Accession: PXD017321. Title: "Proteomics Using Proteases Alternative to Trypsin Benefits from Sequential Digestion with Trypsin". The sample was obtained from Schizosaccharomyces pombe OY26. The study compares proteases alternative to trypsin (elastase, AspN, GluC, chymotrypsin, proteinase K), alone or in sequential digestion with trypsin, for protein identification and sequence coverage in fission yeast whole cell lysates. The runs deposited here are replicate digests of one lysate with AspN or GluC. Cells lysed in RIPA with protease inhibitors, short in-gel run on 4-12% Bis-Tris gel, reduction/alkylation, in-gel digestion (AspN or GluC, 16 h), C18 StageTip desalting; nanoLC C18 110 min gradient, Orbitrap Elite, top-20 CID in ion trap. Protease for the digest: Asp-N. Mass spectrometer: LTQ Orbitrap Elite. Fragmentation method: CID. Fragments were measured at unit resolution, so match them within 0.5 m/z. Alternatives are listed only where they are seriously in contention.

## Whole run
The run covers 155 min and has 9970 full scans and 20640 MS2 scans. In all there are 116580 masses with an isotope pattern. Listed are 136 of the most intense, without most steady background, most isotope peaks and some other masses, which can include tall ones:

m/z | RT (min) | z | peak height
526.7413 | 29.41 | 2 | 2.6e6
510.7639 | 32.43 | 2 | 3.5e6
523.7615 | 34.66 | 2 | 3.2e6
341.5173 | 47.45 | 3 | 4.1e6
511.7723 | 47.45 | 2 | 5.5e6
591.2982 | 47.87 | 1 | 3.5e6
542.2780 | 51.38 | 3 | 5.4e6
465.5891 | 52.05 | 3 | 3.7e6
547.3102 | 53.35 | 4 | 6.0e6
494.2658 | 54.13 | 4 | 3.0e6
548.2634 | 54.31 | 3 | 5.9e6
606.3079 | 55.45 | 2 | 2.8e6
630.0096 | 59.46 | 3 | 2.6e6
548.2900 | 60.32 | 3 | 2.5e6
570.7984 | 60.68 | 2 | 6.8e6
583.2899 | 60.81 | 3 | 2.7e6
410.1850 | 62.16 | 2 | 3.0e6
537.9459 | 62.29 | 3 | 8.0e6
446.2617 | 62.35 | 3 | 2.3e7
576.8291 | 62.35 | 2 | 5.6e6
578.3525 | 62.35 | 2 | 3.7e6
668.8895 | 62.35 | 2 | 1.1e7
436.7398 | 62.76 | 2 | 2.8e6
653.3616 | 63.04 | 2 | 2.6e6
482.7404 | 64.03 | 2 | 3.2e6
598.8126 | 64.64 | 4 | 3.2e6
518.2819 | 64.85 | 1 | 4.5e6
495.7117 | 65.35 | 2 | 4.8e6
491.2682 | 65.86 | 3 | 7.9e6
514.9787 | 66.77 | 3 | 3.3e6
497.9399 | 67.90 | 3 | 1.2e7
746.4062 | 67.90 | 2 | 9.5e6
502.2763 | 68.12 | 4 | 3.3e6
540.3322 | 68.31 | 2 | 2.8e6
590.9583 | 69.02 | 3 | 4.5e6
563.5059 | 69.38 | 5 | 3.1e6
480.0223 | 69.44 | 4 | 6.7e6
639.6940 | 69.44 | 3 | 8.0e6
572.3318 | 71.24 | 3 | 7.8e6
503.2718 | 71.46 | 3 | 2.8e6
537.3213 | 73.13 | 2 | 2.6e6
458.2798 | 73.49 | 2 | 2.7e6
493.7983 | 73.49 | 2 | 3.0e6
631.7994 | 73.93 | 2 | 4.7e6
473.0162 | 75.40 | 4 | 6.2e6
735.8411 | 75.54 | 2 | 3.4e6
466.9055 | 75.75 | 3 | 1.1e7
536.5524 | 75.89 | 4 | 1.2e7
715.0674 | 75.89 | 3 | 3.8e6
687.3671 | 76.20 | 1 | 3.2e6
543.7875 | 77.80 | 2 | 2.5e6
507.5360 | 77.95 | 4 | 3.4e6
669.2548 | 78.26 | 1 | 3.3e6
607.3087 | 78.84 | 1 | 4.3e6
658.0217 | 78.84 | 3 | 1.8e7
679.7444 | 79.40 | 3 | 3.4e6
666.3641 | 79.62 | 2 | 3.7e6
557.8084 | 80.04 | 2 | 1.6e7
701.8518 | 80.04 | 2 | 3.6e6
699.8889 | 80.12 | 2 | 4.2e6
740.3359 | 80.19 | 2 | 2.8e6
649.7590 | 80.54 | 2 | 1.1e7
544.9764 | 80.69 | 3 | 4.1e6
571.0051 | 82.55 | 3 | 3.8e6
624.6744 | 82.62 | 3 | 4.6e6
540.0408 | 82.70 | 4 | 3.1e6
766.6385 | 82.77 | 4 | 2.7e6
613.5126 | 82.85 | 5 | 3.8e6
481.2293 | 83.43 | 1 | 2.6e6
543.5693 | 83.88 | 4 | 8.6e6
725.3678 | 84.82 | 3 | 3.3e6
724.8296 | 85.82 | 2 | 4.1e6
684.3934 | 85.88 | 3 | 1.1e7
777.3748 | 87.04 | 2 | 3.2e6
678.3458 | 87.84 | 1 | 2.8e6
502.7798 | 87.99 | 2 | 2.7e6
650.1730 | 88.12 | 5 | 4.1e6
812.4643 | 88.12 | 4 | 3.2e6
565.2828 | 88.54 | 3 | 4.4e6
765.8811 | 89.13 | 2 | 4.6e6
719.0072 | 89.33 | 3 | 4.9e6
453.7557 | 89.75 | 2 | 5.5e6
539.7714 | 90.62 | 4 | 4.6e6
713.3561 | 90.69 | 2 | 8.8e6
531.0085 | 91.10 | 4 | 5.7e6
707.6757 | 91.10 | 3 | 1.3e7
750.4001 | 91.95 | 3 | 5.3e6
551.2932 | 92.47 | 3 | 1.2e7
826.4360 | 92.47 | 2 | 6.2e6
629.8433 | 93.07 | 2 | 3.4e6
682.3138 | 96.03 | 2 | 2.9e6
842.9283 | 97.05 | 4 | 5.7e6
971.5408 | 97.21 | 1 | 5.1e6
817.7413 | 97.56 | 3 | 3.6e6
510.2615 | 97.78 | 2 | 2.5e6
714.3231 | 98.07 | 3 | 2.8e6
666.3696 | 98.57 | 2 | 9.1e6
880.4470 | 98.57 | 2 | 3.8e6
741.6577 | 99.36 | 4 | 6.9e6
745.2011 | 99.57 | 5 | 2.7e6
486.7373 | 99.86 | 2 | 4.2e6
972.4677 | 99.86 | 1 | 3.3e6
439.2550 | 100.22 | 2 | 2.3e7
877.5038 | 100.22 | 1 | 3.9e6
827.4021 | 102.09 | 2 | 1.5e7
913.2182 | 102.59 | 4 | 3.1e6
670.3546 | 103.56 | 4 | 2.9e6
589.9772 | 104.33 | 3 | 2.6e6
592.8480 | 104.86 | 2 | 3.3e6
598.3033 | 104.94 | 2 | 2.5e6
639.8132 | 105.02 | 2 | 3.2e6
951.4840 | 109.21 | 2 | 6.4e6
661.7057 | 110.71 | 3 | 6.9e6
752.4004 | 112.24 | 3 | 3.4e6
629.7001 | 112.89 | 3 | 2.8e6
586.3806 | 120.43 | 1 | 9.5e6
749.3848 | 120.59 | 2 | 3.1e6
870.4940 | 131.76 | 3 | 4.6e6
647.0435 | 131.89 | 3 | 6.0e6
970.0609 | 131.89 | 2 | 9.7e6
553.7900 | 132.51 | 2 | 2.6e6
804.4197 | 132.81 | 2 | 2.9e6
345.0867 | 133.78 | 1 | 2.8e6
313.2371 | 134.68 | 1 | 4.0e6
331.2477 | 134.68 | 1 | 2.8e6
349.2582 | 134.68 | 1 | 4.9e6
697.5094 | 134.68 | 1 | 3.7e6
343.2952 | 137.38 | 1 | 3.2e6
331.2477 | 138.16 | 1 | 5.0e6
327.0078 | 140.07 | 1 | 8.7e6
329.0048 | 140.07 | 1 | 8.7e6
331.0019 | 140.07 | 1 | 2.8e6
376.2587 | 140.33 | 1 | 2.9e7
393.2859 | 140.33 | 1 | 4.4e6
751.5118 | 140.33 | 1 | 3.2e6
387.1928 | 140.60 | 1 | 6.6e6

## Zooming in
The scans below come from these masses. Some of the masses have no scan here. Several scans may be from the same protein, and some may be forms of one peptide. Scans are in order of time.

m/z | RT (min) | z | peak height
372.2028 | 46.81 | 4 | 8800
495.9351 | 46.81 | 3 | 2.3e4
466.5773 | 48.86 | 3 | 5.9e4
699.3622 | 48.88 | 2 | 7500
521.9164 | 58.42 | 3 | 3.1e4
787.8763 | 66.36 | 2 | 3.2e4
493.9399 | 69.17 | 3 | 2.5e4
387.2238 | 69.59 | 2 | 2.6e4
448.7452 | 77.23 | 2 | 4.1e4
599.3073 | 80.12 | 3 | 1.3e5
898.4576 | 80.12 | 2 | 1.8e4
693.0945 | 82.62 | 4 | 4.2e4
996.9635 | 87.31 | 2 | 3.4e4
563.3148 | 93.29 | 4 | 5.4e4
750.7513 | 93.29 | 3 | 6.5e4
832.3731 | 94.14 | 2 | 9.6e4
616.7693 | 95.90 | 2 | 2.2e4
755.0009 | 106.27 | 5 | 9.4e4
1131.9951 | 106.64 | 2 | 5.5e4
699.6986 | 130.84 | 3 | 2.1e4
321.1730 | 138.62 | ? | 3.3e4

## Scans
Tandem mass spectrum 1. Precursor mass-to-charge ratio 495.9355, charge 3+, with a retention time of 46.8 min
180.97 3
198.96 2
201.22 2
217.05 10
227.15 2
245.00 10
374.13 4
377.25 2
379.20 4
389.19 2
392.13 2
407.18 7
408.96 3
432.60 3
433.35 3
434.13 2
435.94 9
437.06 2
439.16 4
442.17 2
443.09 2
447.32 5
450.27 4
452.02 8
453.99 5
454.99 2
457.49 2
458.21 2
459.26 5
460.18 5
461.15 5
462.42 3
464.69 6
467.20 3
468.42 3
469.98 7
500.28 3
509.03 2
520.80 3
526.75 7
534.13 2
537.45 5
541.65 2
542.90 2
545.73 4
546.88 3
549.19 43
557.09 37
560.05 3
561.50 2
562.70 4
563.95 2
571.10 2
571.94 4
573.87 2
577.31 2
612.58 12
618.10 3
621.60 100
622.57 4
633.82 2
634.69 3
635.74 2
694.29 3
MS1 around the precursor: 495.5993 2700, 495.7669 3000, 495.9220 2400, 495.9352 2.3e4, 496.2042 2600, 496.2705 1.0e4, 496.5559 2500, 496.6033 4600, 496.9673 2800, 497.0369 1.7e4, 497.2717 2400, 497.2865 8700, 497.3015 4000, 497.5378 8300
Ions assigned: 435.94 -> y8^2 | 557.09 -> y10^2 +LE | 621.60 -> y11^2 +E | 245.00 -> b2 +DE | 374.13 -> b3 +E | 217.05 -> a2 | 452.02 -> y12-H2O^3 or y12-NH3^3
Candidate sequences:
1. DEELESGPKRVKV - confident, 99%
Source protein: Nucleolar protein 9 (nop9, Q92347)

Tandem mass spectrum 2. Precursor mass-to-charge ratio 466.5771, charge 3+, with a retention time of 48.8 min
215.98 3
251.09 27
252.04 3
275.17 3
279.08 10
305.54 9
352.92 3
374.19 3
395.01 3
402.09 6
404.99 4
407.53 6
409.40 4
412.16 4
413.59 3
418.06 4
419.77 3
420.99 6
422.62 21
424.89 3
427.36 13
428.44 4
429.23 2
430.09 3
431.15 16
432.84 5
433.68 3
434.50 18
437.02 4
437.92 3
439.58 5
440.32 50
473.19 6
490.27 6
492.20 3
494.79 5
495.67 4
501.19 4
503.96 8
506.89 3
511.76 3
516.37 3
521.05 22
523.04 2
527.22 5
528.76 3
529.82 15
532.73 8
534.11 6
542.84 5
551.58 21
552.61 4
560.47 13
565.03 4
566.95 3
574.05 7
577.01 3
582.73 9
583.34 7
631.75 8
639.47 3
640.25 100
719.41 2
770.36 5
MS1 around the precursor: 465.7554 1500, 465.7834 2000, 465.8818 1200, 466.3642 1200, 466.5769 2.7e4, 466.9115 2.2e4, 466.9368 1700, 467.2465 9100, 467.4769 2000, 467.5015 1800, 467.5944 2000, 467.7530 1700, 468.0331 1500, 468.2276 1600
Ions assigned: 560.47 -> y10^2 | 279.08 -> b2 +DY | 770.36 -> b6 | 582.73 -> b10^2 | 640.25 -> b11^2 +N | 551.58 -> y10-H2O^2 | 251.09 -> a2
Candidate sequences:
1. DYIKLHHVGTNT - confident, 99%
Source protein: Dolichyl-phosphate-mannose--protein mannosyltransferase 4 (ogm4, O42933)

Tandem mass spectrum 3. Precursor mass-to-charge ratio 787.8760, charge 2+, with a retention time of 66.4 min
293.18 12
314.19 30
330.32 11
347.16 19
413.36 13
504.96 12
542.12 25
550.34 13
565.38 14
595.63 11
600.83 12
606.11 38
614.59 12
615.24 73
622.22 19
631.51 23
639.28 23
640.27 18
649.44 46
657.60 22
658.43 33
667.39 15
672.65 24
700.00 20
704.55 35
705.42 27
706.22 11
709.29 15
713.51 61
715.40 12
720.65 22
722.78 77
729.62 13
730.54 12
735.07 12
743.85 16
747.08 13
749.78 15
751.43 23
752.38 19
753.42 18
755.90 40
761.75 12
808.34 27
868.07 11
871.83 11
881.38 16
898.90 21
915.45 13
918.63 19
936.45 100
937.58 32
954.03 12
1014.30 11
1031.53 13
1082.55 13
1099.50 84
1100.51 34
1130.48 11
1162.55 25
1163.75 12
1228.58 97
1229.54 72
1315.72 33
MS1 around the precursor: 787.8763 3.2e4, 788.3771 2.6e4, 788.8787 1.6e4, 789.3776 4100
Ions assigned: 347.16 -> y3 +SQL | 639.28 -> y5 +YE | 1162.55 -> y10 | 631.51 -> y11^2 +V | 314.19 -> b3 +DVV | 413.36 -> b4 +V | 751.43 -> b7 +SHN | 808.34 -> b8 +G | 936.45 -> b9 +Q | 1099.50 -> b10 +Y | 1228.58 -> b11 +E | 1315.72 -> b12 +S | 658.43 -> b12^2 | 1082.55 -> b10-NH3 | 937.58 -> b9+i | 1100.51 -> b10+i | 1229.54 -> b11+i
Candidate sequences:
1. DVVVSHNGQYESQL - confident, 99%
Source protein: Protein cwh43 (cwh43, Q9HDZ2)

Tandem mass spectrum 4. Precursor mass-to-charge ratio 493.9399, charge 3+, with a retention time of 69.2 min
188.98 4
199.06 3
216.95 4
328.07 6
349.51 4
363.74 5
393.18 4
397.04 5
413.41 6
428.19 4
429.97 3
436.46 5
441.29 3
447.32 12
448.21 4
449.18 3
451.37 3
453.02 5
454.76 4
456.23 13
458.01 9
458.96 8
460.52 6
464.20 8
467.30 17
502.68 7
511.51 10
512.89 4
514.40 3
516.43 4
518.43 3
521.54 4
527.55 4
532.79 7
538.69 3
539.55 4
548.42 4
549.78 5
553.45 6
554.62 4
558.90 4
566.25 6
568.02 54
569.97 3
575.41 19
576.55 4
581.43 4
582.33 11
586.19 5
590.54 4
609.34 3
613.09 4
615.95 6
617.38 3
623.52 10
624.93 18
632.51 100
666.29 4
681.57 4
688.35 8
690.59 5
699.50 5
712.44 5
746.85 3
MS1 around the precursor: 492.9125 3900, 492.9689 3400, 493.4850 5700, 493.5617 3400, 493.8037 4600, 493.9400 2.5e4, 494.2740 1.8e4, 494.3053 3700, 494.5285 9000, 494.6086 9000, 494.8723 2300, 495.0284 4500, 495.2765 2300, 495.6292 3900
Ions assigned: 447.32 -> y8^2 | 511.51 -> y9^2 +Q | 568.02 -> y10^2 +L | 632.51 -> y11^2 +E | 688.35 -> b6 | 623.52 -> y11-H2O^2
Candidate sequences:
1. DTELQTGKFLVTK - confident, 99%
Source protein: Protein cwh43 (cwh43, Q9HDZ2)

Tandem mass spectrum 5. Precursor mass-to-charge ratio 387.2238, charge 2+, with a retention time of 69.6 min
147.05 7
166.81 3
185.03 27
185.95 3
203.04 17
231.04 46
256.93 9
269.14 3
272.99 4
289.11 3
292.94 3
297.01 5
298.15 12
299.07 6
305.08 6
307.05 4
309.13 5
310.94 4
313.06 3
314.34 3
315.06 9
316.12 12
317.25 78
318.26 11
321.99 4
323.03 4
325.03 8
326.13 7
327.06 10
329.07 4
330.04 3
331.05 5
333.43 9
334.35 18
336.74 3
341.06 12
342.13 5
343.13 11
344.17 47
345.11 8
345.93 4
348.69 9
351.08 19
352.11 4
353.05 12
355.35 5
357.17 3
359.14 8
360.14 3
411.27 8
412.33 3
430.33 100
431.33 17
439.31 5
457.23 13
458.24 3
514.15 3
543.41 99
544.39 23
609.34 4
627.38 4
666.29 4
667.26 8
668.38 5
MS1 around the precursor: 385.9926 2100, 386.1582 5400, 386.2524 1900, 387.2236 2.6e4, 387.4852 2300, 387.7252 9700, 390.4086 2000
Ions assigned: 147.05 -> y1 +K | 317.25 -> y3 +GL | 430.33 -> y4 +I | 543.41 -> y5 +I | 231.04 -> b2 +DD | 344.17 -> b3 +I | 457.23 -> b4 +I | 627.38 -> b6 +GL | 439.31 -> b4-H2O | 609.34 -> b6-H2O | 203.04 -> a2 | 316.12 -> a3 | 431.33 -> y4+i | 458.24 -> b4+i | 544.39 -> y5+i
Candidate sequences:
1. DDIIGLK - confident, 99%
Source protein: Dolichyl-phosphate-mannose--protein mannosyltransferase 4 (ogm4, O42933)

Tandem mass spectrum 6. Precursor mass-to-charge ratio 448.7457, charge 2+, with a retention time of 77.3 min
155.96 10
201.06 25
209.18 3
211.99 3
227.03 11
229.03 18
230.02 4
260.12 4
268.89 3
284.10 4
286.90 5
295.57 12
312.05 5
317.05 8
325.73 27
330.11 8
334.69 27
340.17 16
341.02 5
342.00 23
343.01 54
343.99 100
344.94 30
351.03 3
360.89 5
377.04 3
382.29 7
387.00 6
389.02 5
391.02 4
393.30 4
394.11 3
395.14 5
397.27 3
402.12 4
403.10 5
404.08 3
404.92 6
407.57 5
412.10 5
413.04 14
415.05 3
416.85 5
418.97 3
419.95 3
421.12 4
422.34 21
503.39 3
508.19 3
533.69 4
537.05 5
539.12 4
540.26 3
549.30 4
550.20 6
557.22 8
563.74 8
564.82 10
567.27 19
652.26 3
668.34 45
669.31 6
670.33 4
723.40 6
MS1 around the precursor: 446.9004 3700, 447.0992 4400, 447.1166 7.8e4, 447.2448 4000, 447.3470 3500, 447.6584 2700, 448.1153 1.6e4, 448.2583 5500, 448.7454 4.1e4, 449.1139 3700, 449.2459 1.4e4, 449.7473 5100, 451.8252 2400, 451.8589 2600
Ions assigned: 155.96 -> y1 +H | 227.03 -> y2 +A | 340.17 -> y3 +L | 567.27 -> y5 +QV | 668.34 -> y6 +T | 334.69 -> y6^2 | 229.03 -> b2 +DL | 330.11 -> b3 +T | 557.22 -> b5 +QV | 670.33 -> b6 +L | 550.20 -> y5-NH3 | 325.73 -> y6-H2O^2 | 312.05 -> b3-H2O | 652.26 -> b6-H2O | 723.40 -> b7-H2O | 201.06 -> a2 | 669.31 -> y6+i
Candidate sequences:
1. DLTQVLAH - confident, 99%
Source protein: Protein cwh43 (cwh43, Q9HDZ2)

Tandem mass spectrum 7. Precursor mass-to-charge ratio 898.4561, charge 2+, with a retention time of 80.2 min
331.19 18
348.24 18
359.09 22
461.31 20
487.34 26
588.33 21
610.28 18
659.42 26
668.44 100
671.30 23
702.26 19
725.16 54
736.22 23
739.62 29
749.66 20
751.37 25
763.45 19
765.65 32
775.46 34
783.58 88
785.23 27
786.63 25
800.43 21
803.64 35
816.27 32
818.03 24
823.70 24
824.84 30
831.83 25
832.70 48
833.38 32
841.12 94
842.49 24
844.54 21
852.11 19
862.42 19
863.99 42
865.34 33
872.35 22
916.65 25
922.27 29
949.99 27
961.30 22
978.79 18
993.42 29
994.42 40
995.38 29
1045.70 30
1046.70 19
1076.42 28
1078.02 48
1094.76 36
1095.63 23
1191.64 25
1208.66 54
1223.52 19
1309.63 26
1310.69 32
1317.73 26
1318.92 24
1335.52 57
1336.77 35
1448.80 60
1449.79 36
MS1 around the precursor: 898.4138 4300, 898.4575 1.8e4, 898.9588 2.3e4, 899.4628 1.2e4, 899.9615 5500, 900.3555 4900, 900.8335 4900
Ions assigned: 348.24 -> y3 +TNN | 461.31 -> y4 +I | 702.26 -> y6 +KI | 803.64 -> y7 +T | 916.65 -> y8 +L | 1045.70 -> y9 +E | 1208.66 -> y10 +Y | 1309.63 -> y11 +T | 783.58 -> y14^2 +GAK | 841.12 -> y15^2 +D | 359.09 -> b4 | 487.34 -> b5 +K | 588.33 -> b6 +T | 751.37 -> b7 +Y | 993.42 -> b9 +EL | 1094.76 -> b10 +T | 1335.52 -> b12 +KI | 668.44 -> b12^2 | 1448.80 -> b13 +I | 725.16 -> b13^2 | 775.46 -> b14^2 +T | 832.70 -> b15^2 +N | 1191.64 -> y10-NH3 | 862.42 -> b8-H2O | 1076.42 -> b10-H2O | 1317.73 -> b12-H2O | 331.19 -> a4 or y3-NH3 | 1046.70 -> y9+i | 1095.63 -> b10+i | 1318.92 -> b12-H2O+i | 1449.79 -> b13+i
Candidate sequences:
1. DDGAKTYELTKIITNN - confident, 99%
Source protein: Uncharacterized protein C12C2.04 (SPBC12C2.04, Q09745)

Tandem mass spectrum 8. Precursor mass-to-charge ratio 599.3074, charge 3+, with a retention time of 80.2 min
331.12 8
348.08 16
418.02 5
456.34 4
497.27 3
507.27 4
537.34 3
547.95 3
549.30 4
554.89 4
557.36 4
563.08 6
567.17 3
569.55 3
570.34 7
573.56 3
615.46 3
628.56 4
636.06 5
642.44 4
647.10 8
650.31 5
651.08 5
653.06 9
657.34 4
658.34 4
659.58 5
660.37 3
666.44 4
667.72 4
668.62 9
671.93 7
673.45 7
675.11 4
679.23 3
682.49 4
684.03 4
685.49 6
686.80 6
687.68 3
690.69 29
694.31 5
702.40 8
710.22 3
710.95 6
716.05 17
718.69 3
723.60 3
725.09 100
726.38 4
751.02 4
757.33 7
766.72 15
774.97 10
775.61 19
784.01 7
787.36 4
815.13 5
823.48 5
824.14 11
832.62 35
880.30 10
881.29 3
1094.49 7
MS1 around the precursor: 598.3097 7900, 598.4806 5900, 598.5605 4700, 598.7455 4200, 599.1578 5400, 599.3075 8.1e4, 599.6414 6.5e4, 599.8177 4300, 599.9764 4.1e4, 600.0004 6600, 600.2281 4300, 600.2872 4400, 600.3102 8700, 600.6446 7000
The same neutral mass as scan 7, in a different charge state and at about the same time. The peaks in common include that scan's b10, b12^2, b13^2, b14^2, b15^2, y3 and y6.
Ions assigned: 348.08 -> y3 +TNN | 702.40 -> y6 +KII | 880.30 -> b8 | 1094.49 -> b10 +LT | 668.62 -> b12^2 +KI | 725.09 -> b13^2 +I | 775.61 -> b14^2 +T | 832.62 -> b15^2 +N | 716.05 -> b13-H2O^2 | 766.72 -> b14-H2O^2 or b14-NH3^2 | 881.29 -> b8+i
Candidate sequences:
1. DDGAKTYELTKIITNN - confident, 99%
Source protein: Uncharacterized protein C12C2.04 (SPBC12C2.04, Q09745)

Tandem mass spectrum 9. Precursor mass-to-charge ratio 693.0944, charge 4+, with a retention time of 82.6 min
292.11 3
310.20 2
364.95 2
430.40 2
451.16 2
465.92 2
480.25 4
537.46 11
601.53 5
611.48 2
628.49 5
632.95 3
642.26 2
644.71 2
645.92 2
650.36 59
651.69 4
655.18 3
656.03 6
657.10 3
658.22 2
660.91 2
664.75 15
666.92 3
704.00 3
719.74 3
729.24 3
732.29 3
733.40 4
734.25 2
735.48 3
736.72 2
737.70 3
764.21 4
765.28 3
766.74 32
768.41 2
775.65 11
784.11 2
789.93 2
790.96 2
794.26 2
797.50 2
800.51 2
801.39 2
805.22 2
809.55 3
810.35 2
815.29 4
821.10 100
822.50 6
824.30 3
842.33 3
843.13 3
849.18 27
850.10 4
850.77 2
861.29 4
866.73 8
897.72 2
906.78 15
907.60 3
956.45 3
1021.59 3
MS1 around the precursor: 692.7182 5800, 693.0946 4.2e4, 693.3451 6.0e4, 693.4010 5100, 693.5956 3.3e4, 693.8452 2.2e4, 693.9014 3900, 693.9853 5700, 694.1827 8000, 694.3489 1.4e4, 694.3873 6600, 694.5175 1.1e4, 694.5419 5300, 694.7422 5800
Ions assigned: 775.65 -> y13^2 | 849.18 -> y14^2 +F | 906.78 -> y15^2 +D | 1021.59 -> y17^2 +MV | 766.74 -> y19^3 +VR | 821.10 -> y20^3 +Y | 310.20 -> b3 +DGH | 537.46 -> b9^2 | 292.11 -> b3-H2O
Candidate sequences:
1. DGHYVRMVDFYGQPRLYIRSPEA - confident, 99%
Source protein: Uncharacterized protein C12C2.04 (SPBC12C2.04, Q09745)

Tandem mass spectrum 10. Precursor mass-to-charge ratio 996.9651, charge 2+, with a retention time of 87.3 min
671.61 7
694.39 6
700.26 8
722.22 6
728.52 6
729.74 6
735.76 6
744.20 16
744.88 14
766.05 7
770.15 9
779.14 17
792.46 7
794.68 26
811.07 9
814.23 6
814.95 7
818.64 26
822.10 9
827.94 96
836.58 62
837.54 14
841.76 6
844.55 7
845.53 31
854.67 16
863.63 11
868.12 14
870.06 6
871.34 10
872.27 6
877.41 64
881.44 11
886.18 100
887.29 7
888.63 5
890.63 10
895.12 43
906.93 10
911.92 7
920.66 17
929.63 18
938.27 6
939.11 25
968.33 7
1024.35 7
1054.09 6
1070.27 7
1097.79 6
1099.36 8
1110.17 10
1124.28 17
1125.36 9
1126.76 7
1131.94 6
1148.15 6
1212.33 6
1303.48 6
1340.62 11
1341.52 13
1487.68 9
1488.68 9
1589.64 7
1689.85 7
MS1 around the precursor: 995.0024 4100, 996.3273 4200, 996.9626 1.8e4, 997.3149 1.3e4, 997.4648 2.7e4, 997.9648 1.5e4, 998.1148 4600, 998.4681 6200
Ions assigned: 811.07 -> y14^2 | 854.67 -> y15^2 +S | 770.15 -> b7 | 968.33 -> b9 +PT | 1340.62 -> b12 +NEE | 1487.68 -> b13 +F | 895.12 -> b16^2 +TTV | 836.58 -> b15-H2O^2 | 845.53 -> b15^2 or y15-H2O^2 | 1488.68 -> b13+i
Candidate sequences:
1. DVASPYHPTNEEFTTVSV - confident, 99%
Source protein: Dolichyl-phosphate-mannose--protein mannosyltransferase 4 (ogm4, O42933)

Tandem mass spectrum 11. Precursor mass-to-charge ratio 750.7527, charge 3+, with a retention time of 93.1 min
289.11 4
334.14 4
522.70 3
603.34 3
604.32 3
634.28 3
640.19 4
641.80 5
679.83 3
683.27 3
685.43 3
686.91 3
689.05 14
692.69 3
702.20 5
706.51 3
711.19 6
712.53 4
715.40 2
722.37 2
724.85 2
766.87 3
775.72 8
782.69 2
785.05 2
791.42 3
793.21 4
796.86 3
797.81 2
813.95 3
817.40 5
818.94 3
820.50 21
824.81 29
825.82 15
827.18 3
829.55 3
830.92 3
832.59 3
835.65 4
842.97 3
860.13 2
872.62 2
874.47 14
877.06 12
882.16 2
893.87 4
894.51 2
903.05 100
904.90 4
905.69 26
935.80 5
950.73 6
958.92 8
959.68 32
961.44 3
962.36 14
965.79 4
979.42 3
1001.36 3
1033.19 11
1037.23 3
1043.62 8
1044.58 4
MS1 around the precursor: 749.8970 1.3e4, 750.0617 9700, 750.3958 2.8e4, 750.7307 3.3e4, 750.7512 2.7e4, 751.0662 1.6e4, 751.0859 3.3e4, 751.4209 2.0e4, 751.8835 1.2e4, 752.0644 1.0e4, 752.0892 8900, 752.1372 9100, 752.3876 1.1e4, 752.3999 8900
Ions assigned: 824.81 -> y14^2 | 874.47 -> y15^2 +V | 689.05 -> y18^3 +FLG | 334.14 -> b3 +DAF | 603.34 -> b6 +LGV | 1043.62 -> b10
Candidate sequences:
1. DAFLGVVQGRYPPSRILSKF - fairly confident, 90%
Source protein: Uncharacterized protein C12C2.04 (SPBC12C2.04, Q09745)

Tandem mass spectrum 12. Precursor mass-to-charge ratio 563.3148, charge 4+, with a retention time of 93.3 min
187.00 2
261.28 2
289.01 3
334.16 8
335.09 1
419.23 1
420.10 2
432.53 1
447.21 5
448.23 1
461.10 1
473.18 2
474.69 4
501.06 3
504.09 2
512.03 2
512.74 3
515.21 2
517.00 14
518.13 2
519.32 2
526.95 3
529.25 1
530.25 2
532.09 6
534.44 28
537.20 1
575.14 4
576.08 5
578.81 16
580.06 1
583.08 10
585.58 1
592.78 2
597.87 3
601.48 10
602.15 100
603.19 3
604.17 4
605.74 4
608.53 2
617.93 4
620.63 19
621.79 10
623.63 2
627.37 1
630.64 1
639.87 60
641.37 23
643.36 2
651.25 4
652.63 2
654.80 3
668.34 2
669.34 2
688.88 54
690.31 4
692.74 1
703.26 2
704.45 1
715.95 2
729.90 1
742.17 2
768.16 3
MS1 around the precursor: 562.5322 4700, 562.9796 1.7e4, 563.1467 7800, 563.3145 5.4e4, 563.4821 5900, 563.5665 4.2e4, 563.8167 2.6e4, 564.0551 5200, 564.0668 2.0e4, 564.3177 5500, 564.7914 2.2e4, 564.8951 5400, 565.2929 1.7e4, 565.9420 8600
Ions assigned: 517.00 -> y13^3 | 583.08 -> y15^3 +VV | 602.15 -> y16^3 +G | 639.87 -> y17^3 +L | 688.88 -> y18^3 +F | 334.16 -> b3 +DAF | 447.21 -> b4 +L | 448.23 -> b4+i
Candidate sequences:
1. DAFLGVVQGRYPPSRILSKF - fairly confident, 90%
Source protein: Uncharacterized protein C12C2.04 (SPBC12C2.04, Q09745)

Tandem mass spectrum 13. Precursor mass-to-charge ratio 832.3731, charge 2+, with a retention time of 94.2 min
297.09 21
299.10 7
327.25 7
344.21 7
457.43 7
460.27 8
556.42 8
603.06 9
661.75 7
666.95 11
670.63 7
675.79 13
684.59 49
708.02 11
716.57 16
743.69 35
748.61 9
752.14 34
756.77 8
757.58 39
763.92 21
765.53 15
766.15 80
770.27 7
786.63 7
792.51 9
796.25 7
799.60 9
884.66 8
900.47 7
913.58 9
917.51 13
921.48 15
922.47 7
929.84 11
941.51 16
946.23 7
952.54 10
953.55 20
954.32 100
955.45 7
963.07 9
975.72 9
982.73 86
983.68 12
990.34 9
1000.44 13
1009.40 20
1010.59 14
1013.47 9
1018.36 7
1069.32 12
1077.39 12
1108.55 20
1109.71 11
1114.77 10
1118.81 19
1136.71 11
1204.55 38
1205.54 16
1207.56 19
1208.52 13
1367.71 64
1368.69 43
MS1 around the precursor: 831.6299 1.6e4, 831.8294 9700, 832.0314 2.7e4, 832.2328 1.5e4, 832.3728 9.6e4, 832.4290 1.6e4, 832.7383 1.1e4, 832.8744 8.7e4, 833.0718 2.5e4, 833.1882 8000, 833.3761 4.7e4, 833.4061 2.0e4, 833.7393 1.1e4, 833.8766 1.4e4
Ions assigned: 297.09 -> y2 +YD | 460.27 -> y3 +Y | 1009.40 -> y7 | 1108.55 -> y8 +V | 1207.56 -> y9 +V | 344.21 -> b3 +DNN | 556.42 -> b5 +LV | 792.51 -> b7 +VH | 921.48 -> b8 +E | 1204.55 -> b10 +PW | 603.06 -> b10^2 | 1367.71 -> b11 +Y | 684.59 -> b11^2 | 327.25 -> b3-NH3 | 1000.44 -> b9-H2O | 766.15 -> b12^2 or y12-H2O^2 | 922.47 -> b8+i | 1010.59 -> y7+i | 1109.71 -> y8+i | 1205.54 -> b10+i | 1208.52 -> y9+i | 1368.69 -> b11+i
Candidate sequences:
1. DNNLVVHEPWYYD - confident, 99%
Source protein: Protein cwh43 (cwh43, Q9HDZ2)

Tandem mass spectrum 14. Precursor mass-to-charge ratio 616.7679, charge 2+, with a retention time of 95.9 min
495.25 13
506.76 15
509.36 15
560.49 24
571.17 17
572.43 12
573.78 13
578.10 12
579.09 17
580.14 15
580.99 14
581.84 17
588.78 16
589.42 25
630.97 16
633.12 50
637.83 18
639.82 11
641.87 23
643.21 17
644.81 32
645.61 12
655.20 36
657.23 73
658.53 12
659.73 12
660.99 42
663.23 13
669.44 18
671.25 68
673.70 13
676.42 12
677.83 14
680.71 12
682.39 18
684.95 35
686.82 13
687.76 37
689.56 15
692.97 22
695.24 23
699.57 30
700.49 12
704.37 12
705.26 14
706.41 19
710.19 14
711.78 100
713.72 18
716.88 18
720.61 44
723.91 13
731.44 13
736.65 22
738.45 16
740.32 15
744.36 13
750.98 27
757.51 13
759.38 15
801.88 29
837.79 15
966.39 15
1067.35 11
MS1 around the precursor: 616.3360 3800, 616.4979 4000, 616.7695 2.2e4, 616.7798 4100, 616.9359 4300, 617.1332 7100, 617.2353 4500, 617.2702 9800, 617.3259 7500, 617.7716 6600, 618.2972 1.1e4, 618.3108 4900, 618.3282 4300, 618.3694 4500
Ions assigned: no assignments
Candidate sequences: unidentified

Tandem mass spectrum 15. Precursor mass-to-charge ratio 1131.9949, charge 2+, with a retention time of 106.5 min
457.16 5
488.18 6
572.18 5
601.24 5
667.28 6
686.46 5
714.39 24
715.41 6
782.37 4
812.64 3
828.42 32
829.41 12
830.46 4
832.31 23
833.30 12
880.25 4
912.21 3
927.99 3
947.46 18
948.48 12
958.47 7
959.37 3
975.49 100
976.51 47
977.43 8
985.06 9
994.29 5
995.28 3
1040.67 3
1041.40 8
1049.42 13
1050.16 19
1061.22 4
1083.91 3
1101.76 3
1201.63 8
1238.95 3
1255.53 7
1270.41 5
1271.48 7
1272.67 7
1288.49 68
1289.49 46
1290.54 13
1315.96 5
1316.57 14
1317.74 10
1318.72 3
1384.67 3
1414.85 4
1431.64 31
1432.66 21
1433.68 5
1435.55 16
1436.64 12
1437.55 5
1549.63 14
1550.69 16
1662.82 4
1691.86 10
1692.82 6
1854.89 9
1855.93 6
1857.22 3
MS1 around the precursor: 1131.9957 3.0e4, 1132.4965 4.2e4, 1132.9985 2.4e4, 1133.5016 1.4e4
Ions assigned: 572.18 -> y4 | 832.31 -> y6 +PY | 1288.49 -> y10 | 1435.55 -> y11 +F | 1549.63 -> y12 +N | 1662.82 -> y13 +I | 488.18 -> b4 | 601.24 -> b5 +I | 714.39 -> b6 +I | 828.42 -> b7 +N | 975.49 -> b8 +F | 1201.63 -> b10 +PE | 1316.57 -> b11 +D | 1431.64 -> b12 +D | 1691.86 -> b14 +PY | 1854.89 -> b15 +Y | 927.99 -> b15^2 | 985.06 -> b16^2 +N | 1049.42 -> b17^2 +E | 1270.41 -> y10-H2O | 1271.48 -> y10-NH3 | 958.47 -> b8-NH3 | 686.46 -> a6 | 947.46 -> y7 or a8 | 715.41 -> b6+i | 829.41 -> b7+i | 833.30 -> y6+i | 959.37 -> b8-NH3+i | 976.51 -> b8+i | 1272.67 -> y10-NH3+i | 1289.49 -> y10+i | 1317.74 -> b11+i | 1432.66 -> b12+i | 1436.64 -> y11+i | 1550.69 -> y12+i | 1692.82 -> b14+i | 1855.93 -> b15+i
Candidate sequences:
1. DSERIINFPEDDPYYNEF - confident, 99%
Source protein: Uncharacterized protein C12C2.04 (SPBC12C2.04, Q09745)

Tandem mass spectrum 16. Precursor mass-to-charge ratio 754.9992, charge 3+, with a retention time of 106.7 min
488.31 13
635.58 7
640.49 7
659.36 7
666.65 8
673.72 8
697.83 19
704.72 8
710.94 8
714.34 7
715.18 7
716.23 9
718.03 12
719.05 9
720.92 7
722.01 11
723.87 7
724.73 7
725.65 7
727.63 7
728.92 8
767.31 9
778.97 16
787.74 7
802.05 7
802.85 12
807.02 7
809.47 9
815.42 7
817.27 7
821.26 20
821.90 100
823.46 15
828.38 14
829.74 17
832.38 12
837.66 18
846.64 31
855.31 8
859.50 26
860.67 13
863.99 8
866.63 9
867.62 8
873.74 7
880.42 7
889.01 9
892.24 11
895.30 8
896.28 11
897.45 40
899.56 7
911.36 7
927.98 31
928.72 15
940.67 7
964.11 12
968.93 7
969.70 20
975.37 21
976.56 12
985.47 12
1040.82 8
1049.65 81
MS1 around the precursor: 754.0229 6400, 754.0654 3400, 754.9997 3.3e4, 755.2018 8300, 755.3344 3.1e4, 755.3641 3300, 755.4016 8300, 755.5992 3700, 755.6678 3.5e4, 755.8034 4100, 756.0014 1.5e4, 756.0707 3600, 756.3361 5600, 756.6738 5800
The same neutral mass as scan 15, at another charge and at about the same time. Recurring here: scan 15's b6, b7, b8, b15^2, b17^2 and y6.
Ions assigned: 832.38 -> y6 | 714.34 -> b6 | 828.38 -> b7 +N | 975.37 -> b8 +F | 716.23 -> b12^2 | 846.64 -> b14^2 +PY | 927.98 -> b15^2 +Y | 1049.65 -> b17^2 +NE | 488.31 -> b4 or b8^2 | 976.56 -> b8+i
Candidate sequences:
1. DSERIINFPEDDPYYNEF - fairly confident, 90%
Source protein: Uncharacterized protein C12C2.04 (SPBC12C2.04, Q09745)

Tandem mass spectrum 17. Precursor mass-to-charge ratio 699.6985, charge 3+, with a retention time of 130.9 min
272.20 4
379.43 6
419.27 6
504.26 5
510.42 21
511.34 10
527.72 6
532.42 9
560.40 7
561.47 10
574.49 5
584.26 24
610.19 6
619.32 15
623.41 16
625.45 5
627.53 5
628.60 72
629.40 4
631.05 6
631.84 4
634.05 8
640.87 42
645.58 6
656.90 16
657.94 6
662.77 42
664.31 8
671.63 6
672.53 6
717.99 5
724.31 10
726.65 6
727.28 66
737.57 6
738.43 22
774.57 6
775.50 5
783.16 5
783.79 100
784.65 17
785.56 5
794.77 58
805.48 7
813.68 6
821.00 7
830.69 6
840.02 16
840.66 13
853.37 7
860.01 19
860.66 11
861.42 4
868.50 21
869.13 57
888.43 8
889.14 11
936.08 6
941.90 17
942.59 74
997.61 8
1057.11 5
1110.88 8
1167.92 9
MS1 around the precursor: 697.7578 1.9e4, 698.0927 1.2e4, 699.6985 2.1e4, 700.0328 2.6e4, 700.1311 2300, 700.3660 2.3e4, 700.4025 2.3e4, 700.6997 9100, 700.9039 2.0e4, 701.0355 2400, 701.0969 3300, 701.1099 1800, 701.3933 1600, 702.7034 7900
Ions assigned: 510.42 -> y4 | 623.41 -> y5 +I | 561.47 -> y9^2 | 619.32 -> y10^2 +D | 662.77 -> y11^2 +S | 727.28 -> y12^2 +E | 783.79 -> y13^2 +L | 840.02 -> y14^2 +L | 868.50 -> y15^2 +G | 941.90 -> y16^2 +F | 628.60 -> y16^3 | 419.27 -> b4 | 532.42 -> b5 +L | 794.77 -> b14^2 | 888.43 -> b16^2 +MG
Candidate sequences:
1. DVFGLLESDTQRLIMGFR - confident, 99%
Source protein: Protein cwh43 (cwh43, Q9HDZ2)

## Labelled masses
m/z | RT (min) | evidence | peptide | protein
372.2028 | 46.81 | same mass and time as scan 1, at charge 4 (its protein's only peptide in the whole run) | DEELESGPKRVKV | nop9 (rests on one peptide)
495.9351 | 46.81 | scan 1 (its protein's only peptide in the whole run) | DEELESGPKRVKV | nop9 (rests on one peptide)
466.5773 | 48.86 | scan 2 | DYIKLHHVGTNT | ogm4
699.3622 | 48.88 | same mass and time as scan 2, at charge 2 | DYIKLHHVGTNT | ogm4
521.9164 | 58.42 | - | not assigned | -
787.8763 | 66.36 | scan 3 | DVVVSHNGQYESQL | cwh43
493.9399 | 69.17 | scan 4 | DTELQTGKFLVTK | cwh43
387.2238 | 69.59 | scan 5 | DDIIGLK | ogm4
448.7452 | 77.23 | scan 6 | DLTQVLAH | cwh43
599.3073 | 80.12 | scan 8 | DDGAKTYELTKIITNN | SPBC12C2.04
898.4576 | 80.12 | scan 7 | DDGAKTYELTKIITNN | SPBC12C2.04
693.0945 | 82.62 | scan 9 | DGHYVRMVDFYGQPRLYIRSPEA | SPBC12C2.04
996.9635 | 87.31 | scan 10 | DVASPYHPTNEEFTTVSV | ogm4
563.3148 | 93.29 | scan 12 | DAFLGVVQGRYPPSRILSKF | SPBC12C2.04
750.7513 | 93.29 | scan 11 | DAFLGVVQGRYPPSRILSKF | SPBC12C2.04
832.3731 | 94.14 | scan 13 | DNNLVVHEPWYYD | cwh43
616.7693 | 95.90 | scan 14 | not assigned | -
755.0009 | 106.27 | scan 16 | DSERIINFPEDDPYYNEF | SPBC12C2.04
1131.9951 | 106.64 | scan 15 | DSERIINFPEDDPYYNEF | SPBC12C2.04
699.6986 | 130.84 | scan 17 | DVFGLLESDTQRLIMGFR | cwh43
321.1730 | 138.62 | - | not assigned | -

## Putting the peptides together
- Scans 2, 5 and 10: 3 peptides of Dolichyl-phosphate-mannose--protein mannosyltransferase 4 (ogm4, O42933). These scans cover residues 415-426, 432-449 and 527-533 of its 778 residues.
- Scans 3, 4, 6, 13 and 17: 5 peptides of Protein cwh43 (cwh43, Q9HDZ2). These scans cover residues 738-763, 821-834, 913-925 and 959-971 of its 971 residues.
- Scans 7, 8, 9, 11, 12, 15 and 16: 4 peptides of Uncharacterized protein C12C2.04 (SPBC12C2.04, Q09745). These scans cover residues 308-384 of its 384 residues.